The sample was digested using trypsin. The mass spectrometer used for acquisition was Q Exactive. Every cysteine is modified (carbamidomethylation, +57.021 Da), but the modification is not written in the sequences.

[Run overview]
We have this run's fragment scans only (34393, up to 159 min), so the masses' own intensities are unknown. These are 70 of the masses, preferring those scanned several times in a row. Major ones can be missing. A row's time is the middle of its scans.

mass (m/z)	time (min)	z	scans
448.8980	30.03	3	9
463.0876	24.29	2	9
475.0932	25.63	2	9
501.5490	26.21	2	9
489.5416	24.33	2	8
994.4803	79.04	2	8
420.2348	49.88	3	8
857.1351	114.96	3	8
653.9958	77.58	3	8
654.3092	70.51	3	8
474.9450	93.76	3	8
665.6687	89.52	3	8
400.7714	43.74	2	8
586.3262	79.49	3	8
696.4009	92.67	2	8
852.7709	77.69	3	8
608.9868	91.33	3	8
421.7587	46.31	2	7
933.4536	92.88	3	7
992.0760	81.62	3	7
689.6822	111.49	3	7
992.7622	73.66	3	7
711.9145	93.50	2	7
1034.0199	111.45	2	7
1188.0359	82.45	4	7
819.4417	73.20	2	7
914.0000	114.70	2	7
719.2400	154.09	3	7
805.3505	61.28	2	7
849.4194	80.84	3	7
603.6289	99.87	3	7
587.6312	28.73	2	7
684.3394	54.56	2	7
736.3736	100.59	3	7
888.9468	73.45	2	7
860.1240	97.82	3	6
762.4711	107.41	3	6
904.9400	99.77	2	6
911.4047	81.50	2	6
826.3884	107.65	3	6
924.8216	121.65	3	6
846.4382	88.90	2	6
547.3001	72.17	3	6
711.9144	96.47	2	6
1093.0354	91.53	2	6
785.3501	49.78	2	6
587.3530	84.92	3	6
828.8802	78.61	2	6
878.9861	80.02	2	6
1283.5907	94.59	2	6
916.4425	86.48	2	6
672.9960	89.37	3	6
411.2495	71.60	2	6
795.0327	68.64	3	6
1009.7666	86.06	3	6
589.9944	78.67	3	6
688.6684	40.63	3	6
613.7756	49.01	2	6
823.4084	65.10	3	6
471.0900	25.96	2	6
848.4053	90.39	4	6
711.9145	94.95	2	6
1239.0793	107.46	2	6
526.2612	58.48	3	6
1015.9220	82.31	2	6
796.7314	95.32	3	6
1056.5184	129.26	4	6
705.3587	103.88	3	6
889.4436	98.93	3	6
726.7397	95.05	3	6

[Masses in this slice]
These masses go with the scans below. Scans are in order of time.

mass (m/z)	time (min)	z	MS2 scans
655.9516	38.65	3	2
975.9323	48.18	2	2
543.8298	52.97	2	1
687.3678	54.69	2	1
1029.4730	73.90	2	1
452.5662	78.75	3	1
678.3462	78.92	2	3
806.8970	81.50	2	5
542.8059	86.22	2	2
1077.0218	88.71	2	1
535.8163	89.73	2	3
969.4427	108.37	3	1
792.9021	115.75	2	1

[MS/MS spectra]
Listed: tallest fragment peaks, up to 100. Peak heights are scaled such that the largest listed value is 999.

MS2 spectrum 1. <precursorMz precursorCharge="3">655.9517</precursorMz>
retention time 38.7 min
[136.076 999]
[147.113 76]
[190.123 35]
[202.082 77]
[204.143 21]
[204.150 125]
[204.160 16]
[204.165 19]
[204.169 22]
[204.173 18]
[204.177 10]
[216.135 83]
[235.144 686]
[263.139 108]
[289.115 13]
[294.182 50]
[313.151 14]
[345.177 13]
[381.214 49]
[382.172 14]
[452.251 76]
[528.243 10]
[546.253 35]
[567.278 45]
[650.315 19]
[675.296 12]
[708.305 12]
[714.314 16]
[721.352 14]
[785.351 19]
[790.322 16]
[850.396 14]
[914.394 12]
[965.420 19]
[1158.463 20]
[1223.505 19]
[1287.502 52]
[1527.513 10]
What each peak is: Y immonium at 136.076, a2 at 235.144, b2 at 263.139, internal SK at 216.135, internal SN at 202.082, y1 at 147.113, y4 at 452.251, y11 at 1287.502, y2 at 294.182, y3 at 381.214, y5 at 567.278, y10 at 1158.463, y6-CH4SO at 650.315, y9-CH4SO at 965.420, y11-CH4SO at 1223.505, y7 at 785.351, y6 at 714.314, y7-CH4SO at 721.352, y8-CH4SO at 850.396, internal SKE at 345.177, internal SNS at 289.115, y12++ at 708.305, y8 at 914.394
First choice: YVSNSKEEN(deam)EAM(ox)DASFK
Confidence: fairly high, 95%
Other possibilities: none

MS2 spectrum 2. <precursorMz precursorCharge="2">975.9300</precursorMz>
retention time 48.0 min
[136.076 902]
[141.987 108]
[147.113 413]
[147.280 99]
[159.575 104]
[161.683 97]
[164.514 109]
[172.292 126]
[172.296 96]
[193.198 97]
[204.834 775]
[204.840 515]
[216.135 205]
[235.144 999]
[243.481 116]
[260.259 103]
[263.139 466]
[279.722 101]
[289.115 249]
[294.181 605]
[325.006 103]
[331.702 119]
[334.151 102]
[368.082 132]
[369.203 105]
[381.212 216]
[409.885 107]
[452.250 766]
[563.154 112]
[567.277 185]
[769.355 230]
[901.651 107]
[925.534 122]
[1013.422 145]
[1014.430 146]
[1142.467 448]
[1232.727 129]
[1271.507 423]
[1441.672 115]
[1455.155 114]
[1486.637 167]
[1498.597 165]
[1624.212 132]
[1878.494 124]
What each peak is: a2 at 235.144, Y immonium at 136.076, y4 at 452.250, y2 at 294.181, b2 at 263.139, y10 at 1142.467, y11 at 1271.507, y1 at 147.113, internal SNS at 289.115, y7 at 769.355, y3 at 381.212, internal SK at 216.135, y5 at 567.277, y13 at 1486.637, b13 at 1498.597, y9 13C at 1014.430, y9 at 1013.422
First choice: YVSNSKEEN(deam)EAMDASFK picked at isotope +1
Confidence: fairly high, 85%
Other possibilities: none

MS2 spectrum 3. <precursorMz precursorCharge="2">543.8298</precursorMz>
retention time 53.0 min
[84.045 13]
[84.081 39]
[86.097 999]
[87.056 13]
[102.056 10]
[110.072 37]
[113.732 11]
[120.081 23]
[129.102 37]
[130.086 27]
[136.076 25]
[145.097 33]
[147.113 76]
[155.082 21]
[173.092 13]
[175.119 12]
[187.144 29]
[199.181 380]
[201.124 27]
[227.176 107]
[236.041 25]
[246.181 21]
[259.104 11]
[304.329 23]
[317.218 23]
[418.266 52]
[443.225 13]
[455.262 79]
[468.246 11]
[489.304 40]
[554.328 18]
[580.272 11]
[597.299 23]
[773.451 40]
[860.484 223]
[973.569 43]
What each peak is: L/I immonium at 86.097, a2 at 199.181, y9 at 860.484, b2 at 227.176, y1 at 147.113, y4 at 418.266, y10 at 973.569, y5 at 489.304, y8 at 773.451, K-NH3 immonium at 84.081, y1-H2O at 129.102, internal AT-CO at 145.097, internal LS at 201.124, y1-NH3 at 130.086, y3 at 317.218, y2 at 246.181, internal AT-H2O at 155.082, internal AT at 173.092, N immonium at 87.056, b5-NH3 at 468.246, internal SGN at 259.104
First choice: ILSGNLATAVK
Confidence: high, 99%
Other possibilities: none

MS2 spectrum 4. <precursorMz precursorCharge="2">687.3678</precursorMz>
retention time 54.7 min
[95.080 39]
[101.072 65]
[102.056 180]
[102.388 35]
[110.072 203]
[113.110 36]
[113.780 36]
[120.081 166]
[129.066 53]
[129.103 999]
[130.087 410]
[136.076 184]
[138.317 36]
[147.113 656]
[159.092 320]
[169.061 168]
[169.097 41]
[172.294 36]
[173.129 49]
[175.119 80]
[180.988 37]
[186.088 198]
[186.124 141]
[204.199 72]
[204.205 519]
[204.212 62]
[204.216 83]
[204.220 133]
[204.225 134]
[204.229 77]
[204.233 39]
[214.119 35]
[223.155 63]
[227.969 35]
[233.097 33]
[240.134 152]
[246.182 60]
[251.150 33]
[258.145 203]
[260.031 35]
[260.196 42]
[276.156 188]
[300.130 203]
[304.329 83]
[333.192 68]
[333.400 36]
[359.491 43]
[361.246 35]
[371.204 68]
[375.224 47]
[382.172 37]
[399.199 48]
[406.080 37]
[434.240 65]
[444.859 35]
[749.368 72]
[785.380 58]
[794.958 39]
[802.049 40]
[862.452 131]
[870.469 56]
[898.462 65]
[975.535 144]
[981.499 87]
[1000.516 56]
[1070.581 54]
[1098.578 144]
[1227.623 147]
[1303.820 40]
What each peak is: y1-H2O at 129.103, y1 at 147.113, y1-NH3 at 130.087, b3 at 300.130, b2 at 186.088, E immonium at 102.056, b2-NH3 at 169.061, b12 at 1227.623, y9 at 975.535, y8 at 862.452, b10-H2O at 981.499, y7 at 749.368, a4 at 371.204, Q immonium at 101.072, y2 at 246.182, b4 at 399.199, y3 at 375.224, b4-NH3 at 382.172
First choice: GQNVLLTDSAEVK
Confidence: high, 99%
Other possibilities: none

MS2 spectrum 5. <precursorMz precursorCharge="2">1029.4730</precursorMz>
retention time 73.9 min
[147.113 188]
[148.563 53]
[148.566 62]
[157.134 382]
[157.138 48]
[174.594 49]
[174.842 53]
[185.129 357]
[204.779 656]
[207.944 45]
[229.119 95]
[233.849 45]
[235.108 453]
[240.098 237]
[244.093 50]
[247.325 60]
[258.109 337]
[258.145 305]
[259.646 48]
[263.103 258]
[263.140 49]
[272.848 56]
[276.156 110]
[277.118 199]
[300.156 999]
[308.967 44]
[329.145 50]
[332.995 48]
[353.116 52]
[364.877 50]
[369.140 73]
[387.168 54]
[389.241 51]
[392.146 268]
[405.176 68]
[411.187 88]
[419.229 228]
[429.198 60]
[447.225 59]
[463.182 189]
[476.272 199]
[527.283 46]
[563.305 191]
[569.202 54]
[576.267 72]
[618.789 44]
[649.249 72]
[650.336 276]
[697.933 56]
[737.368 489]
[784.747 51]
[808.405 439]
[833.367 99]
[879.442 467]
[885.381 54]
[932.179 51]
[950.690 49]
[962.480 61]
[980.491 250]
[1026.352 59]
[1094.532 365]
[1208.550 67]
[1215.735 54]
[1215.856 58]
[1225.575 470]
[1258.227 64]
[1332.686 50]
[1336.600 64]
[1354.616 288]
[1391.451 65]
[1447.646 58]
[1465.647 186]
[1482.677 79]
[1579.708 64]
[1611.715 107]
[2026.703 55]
What each peak is: b3 at 300.156, y7 at 737.368, y12 at 1225.575, y9 at 879.442, internal DF-CO at 235.108, y8 at 808.405, a2 at 157.134, y11 at 1094.532, b2 at 185.129, internal EQ at 258.109, y2-H2O at 258.145, y13 at 1354.616, y6 at 650.336, internal DFE at 392.146, internal DF at 263.103, y10 at 980.491, internal EQ-H2O at 240.098, a4 at 419.229, internal FE at 277.118, y4 at 476.272, y5 at 563.305, y1 at 147.113, y14-NH3 at 1465.647, y2 at 276.156, y15 at 1611.715, b7 at 833.367, internal LD at 229.119, y14 at 1482.677, b5 at 576.267, internal FEQ at 405.176, y12-NH3 at 1208.550, y13-H2O at 1336.600, y10-H2O at 962.480, b4 at 447.225, internal FEQ-H2O at 387.168, y3 at 389.241
First choice: ALDFEQEMNTAASSSSLEK
Confidence: high, 99%
Other possibilities: none

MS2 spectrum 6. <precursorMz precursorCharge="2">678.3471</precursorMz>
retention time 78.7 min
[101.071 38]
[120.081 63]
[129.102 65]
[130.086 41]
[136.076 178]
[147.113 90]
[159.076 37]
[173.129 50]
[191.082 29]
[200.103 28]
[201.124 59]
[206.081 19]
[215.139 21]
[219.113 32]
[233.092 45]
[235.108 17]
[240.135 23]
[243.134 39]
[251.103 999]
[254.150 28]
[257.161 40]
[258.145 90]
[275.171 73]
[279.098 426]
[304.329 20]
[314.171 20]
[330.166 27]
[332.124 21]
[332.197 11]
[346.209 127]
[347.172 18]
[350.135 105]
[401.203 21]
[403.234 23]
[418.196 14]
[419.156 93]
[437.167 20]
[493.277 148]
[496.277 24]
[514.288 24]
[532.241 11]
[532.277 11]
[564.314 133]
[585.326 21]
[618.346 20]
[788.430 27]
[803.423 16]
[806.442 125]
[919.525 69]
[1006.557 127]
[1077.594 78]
What each peak is: a2 at 251.103, b2 at 279.098, Y immonium at 136.076, y4 at 493.277, y5 at 564.314, y9 at 1006.557, y3 at 346.209, y7 at 806.442, b3 at 350.135, b4-H2O at 419.156, y1 at 147.113, y2-NH3 at 258.145, y10 at 1077.594, y2 at 275.171, y8 at 919.525, y1-H2O at 129.102, F immonium at 120.081, internal SL at 201.124, internal SL-CO at 173.129, y1-NH3 at 130.086, y2-H2O at 257.161, internal LE at 243.134, Q immonium at 101.071, internal AS at 159.076, internal AF at 219.113, internal AQ at 200.103, internal SLE at 330.166, y7-H2O at 788.430, internal LAFA at 403.234, internal ASLE at 401.203, b3-H2O at 332.124, internal LE-CO at 215.139, internal ELA at 314.171, b4 at 437.167, internal FAQ at 347.172, internal YA at 235.108, internal LAF at 332.197, b5-H2O at 532.241
First choice: DYASLELAFAQK
Confidence: high, 99%
Other possibilities: none

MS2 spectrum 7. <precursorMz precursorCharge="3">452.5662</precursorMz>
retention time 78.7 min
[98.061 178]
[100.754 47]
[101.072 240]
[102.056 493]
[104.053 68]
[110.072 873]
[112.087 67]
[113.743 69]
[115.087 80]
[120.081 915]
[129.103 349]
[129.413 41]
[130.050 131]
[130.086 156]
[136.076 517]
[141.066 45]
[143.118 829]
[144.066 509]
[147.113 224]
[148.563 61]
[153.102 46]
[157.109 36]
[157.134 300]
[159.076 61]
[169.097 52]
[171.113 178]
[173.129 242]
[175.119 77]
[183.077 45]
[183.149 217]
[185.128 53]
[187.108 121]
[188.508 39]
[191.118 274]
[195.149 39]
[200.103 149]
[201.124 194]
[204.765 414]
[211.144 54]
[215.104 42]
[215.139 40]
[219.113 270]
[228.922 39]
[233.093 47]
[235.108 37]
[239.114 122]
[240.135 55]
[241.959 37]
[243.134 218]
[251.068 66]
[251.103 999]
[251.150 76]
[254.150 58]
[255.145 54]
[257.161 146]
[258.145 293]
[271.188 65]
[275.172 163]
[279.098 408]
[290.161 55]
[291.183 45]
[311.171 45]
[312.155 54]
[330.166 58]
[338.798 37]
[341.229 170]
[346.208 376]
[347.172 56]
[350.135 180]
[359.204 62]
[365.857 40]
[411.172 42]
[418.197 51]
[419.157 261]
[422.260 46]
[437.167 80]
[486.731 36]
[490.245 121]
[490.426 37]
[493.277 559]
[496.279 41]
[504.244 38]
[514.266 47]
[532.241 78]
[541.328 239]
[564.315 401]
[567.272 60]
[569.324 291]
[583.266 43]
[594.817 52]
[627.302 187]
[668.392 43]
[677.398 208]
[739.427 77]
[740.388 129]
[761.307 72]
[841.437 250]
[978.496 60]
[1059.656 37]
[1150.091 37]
Same neutral mass as scan 6, in a different charge state and at about the same time. Shared peaks include scan 6's b2, b3, b4, y1, y2, y3, y4 and y5.
What each peak is: a2 at 251.103, F immonium at 120.081, y4 at 493.277, Y immonium at 136.076, E immonium at 102.056, b2 at 279.098, y5 at 564.315, y3 at 346.208, y1-H2O at 129.103, y2-NH3 at 258.145, b4-H2O at 419.157, Q immonium at 101.072, y1 at 147.113, y6 at 677.398, b3 at 350.135, y2 at 275.172, y1-NH3 at 130.086, y2-H2O at 257.161, b4 at 437.167, b5-H2O at 532.241, internal SLE at 330.166, internal FAQ at 347.172, internal SLE-H2O at 312.155
First choice: DYASLELAFAQK
Confidence: high, 99%
Other possibilities: none

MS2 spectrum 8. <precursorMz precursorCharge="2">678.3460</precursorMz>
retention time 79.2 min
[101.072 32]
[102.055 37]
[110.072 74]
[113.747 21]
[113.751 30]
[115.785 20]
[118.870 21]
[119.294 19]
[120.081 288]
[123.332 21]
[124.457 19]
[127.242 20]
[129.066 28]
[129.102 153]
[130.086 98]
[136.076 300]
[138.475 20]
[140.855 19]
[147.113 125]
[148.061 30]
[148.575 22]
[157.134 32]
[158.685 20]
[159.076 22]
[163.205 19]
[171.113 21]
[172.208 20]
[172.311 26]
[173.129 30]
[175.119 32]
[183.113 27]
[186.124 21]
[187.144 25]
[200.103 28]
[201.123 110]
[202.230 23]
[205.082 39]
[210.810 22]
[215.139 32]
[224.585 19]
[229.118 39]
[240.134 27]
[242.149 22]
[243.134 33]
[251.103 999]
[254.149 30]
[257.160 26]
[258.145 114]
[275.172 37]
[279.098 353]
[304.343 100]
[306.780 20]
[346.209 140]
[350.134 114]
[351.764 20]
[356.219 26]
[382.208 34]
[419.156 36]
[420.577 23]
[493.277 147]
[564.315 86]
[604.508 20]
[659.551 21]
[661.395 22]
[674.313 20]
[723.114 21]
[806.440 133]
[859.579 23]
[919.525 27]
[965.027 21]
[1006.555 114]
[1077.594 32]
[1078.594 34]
Same neutral mass as scan 7, at another charge and at about the same time. The peaks in common include that scan's b2, b3, y1, y2, y3, y4 and y5.
What each peak is: a2 at 251.103, b2 at 279.098, Y immonium at 136.076, F immonium at 120.081, y1-H2O at 129.102, y4 at 493.277, y3 at 346.209, y7 at 806.440, y1 at 147.113, y9 at 1006.555, y2-NH3 at 258.145, b3 at 350.134, internal SL at 201.123, y1-NH3 at 130.086, y5 at 564.315, E immonium at 102.055, y2 at 275.172, b4-H2O at 419.156, y10 13C at 1078.594, internal LE at 243.134, y10 at 1077.594, Q immonium at 101.072, internal LE-CO at 215.139, internal SL-CO at 173.129, internal AQ at 200.103, y8 at 919.525, internal SL-H2O at 183.113, y2-H2O at 257.160, internal LEL at 356.219, internal AS at 159.076
First choice: DYASLELAFAQK
Confidence: high, 99%
Other possibilities: none

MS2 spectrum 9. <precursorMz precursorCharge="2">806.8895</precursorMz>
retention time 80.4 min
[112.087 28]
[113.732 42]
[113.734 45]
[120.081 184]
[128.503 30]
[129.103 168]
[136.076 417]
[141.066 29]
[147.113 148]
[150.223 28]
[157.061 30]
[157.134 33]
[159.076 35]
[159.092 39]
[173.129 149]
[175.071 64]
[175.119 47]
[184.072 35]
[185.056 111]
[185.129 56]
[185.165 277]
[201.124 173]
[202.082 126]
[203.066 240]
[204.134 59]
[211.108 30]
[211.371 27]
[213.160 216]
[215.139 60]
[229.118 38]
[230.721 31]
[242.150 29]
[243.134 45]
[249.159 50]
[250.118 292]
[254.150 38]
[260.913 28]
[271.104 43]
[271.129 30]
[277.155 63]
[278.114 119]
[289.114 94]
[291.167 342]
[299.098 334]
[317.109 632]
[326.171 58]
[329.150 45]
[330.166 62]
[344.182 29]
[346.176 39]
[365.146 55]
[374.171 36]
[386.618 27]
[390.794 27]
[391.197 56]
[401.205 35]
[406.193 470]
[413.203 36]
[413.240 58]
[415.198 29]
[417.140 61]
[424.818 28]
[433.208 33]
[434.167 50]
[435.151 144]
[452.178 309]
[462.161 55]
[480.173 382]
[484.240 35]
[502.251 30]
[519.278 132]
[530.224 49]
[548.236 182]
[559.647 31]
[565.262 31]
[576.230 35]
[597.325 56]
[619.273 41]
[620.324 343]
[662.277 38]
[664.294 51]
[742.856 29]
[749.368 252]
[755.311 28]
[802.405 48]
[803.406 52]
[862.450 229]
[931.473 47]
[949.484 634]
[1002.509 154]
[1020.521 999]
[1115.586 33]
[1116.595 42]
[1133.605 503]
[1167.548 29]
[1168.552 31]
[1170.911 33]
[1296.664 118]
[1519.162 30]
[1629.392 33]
What each peak is: y10 at 1020.521, y9 at 949.484, b3 at 317.109, y11 at 1133.605, y4 at 406.193, Y immonium at 136.076, b4 at 480.173, y6 at 620.324, y3 at 291.167, b3-H2O at 299.098, a4 at 452.178, internal NY-CO at 250.118, y7 at 749.368, b2 at 203.066, y8 at 862.450, internal SL at 201.124, y1-H2O at 129.103, y10-H2O at 1002.509, internal SL-CO at 173.129, y1 at 147.113, y5 at 519.278, internal SN at 202.082, internal NY at 278.114, y12 at 1296.664, b2-H2O at 185.056, a3 at 289.114, a2 at 175.071, internal YL at 277.155, internal SLE at 330.166, internal TL at 215.139, y2 at 204.134, internal LET-H2O at 326.171, internal NYL at 391.197, internal LA at 185.129, b4-H2O at 462.161, internal SNY at 365.146, b6 at 664.294, internal YL-CO at 249.159, y9-H2O at 931.473, internal LE at 243.134, y11-H2O 13C at 1116.595, internal LD at 229.118, internal ASLE at 401.205, b5-NH3 at 576.230, internal SN-H2O at 184.072, internal AS at 159.076, internal LA-CO at 157.134, y11-H2O at 1115.586, y5-NH3 at 502.251, internal AS-H2O at 141.066, internal LET at 344.182
First choice: DSNYLASLETLDSGK
Confidence: high, 99%
Other possibilities: none

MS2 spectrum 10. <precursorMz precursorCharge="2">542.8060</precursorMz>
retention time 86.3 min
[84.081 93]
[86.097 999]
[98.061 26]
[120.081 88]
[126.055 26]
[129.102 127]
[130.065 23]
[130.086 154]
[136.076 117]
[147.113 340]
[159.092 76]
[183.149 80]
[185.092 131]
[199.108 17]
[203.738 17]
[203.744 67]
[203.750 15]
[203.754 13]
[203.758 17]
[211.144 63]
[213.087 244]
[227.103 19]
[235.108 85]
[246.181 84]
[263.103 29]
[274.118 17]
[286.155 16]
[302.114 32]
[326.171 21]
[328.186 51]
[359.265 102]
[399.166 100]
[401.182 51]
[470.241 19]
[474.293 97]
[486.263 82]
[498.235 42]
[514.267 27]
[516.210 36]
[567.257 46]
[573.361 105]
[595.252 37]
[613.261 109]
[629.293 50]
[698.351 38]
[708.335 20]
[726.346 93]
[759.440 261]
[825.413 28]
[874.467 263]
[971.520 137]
What each peak is: L/I immonium at 86.097, y1 at 147.113, y7 at 874.467, y6 at 759.440, internal PD at 213.087, y1-NH3 at 130.086, y8 at 971.520, internal PD-CO at 185.092, y1-H2O at 129.102, internal PDWVD at 613.261, y5 at 573.361, y3 at 359.265, internal PDW at 399.166, y4 at 474.293, b6 at 726.346, K-NH3 immonium at 84.081, y2 at 246.181, y8++ at 486.263, a2 at 183.149, W immonium at 159.092, b2 at 211.144, internal VDL at 328.186, internal DWV at 401.182, internal PDWV at 498.235, a6 at 698.351, internal DWVD at 516.210, internal DW at 302.114, internal WVDL at 514.267, b3 at 326.171, b6-H2O at 708.335, internal DW-CO at 274.118, internal WV at 286.155
First choice: IPDWVDLVK
Confidence: high, 99%
Other possibilities: none

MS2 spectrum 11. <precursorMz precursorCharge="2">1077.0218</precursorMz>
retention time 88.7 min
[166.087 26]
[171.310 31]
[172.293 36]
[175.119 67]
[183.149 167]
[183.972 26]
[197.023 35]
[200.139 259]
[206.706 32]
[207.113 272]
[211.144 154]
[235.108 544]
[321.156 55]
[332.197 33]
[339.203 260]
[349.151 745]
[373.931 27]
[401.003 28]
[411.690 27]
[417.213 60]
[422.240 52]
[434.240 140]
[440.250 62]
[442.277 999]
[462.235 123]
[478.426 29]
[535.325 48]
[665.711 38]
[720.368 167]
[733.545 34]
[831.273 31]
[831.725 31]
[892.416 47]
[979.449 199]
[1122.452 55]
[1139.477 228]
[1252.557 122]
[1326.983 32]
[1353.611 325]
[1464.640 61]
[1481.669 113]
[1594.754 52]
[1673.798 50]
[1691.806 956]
What each peak is: y4 at 442.277, y15 at 1691.806, b3 at 349.151, b2 at 235.108, y12 at 1353.611, a2 at 207.113, internal PLQ at 339.203, y10 at 1139.477, y9 at 979.449, internal IP-CO at 183.149, y6 at 720.368, internal IP at 211.144, a4 at 434.240, b4 at 462.235, y11 at 1252.557, y13 at 1481.669, y1 at 175.119, internal PLQT at 440.250, y13-NH3 at 1464.640, a3 at 321.156, y10-NH3 at 1122.452, y14 at 1594.754, y15-H2O at 1673.798, y8 at 892.416
First choice: SFNIPLQTLCSGDYDGPLR
Confidence: high, 99%
Other possibilities: none

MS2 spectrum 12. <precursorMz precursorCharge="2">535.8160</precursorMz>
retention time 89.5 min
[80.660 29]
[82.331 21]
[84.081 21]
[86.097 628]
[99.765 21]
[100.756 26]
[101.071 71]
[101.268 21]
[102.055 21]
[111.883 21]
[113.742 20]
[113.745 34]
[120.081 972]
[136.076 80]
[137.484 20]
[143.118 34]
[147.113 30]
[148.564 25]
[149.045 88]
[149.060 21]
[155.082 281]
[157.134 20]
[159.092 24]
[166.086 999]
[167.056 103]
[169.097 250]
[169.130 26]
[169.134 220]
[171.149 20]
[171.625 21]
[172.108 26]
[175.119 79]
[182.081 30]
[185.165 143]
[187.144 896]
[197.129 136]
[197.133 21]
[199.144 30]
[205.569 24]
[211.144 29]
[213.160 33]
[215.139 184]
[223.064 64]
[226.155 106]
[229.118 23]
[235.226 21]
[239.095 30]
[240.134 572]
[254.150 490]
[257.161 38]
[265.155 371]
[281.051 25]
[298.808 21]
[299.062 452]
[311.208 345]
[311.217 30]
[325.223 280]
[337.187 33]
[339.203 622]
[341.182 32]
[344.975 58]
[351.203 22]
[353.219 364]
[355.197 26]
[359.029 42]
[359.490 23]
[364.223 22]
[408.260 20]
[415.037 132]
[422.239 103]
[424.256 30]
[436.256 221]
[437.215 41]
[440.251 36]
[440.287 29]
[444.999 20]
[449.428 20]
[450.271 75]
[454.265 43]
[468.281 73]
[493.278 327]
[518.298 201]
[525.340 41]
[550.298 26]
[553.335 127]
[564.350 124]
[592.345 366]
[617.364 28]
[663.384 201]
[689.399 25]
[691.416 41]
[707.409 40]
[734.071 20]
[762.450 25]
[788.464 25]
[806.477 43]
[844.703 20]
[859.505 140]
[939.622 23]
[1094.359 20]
What each peak is: y1 at 166.086, F immonium at 120.081, a2 at 187.144, L/I immonium at 86.097, internal PAAV at 339.203, internal PAA at 240.134, internal VPG at 254.150, y2 at 265.155, internal LPAA at 353.219, internal PAAVPG at 493.278, b5-H2O at 436.256, y5 at 518.298, b2 at 215.139, b2-H2O at 197.129, b6 at 553.335, b9 at 806.477, b5 at 454.265, a6 at 525.340, b8 at 707.409, y6 at 617.364, b9-H2O at 788.464, b8-H2O at 689.399, y3 at 364.223
First choice: TLPAAVPGVVF
Confidence: high, 99%
Other possibilities: none

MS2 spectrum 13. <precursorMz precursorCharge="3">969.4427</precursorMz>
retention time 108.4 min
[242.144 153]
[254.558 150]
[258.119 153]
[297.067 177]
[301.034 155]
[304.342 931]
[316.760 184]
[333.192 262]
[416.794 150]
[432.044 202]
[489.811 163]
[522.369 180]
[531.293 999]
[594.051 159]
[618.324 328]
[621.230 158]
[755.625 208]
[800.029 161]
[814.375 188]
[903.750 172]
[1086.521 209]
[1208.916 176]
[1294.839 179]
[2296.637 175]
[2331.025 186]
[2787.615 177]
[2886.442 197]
What each peak is: y4 at 531.293, y5 at 618.324, y2 at 333.192, b11 at 1086.521
First choice: MVINALNSGADMYMADFEDSLSPTWK
Confidence: low, 60%
Other possibilities: none

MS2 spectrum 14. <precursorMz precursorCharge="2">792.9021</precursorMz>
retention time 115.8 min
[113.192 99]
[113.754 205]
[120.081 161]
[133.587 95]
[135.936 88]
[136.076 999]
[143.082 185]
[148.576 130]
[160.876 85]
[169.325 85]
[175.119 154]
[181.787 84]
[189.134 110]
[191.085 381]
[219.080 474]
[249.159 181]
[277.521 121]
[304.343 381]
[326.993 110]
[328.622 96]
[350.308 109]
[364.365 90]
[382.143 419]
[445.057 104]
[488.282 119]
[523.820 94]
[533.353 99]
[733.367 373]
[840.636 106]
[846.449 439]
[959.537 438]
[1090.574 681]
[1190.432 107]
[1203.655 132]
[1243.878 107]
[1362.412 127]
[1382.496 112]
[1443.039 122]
What each peak is: Y immonium at 136.076, y9 at 1090.574, b2 at 219.080, y7 at 846.449, y8 at 959.537, b3 at 382.143, a2 at 191.085, y6 at 733.367, y1 at 175.119, y10 at 1203.655, y4 at 488.282
First choice: SMYLMLLNMLAER
Confidence: high, 99%
Other possibilities: none

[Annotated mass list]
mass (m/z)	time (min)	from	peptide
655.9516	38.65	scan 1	YVSNSKEEN(deam)EAM(ox)DASFK
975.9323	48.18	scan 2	YVSNSKEEN(deam)EAMDASFK picked at isotope +1
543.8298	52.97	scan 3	ILSGNLATAVK
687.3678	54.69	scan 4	GQNVLLTDSAEVK
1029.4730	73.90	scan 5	ALDFEQEMNTAASSSSLEK
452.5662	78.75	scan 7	DYASLELAFAQK
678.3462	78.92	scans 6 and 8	DYASLELAFAQK
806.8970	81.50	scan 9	DSNYLASLETLDSGK
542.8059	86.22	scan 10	IPDWVDLVK
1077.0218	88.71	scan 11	SFNIPLQTLCSGDYDGPLR
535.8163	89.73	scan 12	TLPAAVPGVVF
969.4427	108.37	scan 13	MVINALNSGADMYMADFEDSLSPTWK (uncertain)
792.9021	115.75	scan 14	SMYLMLLNMLAER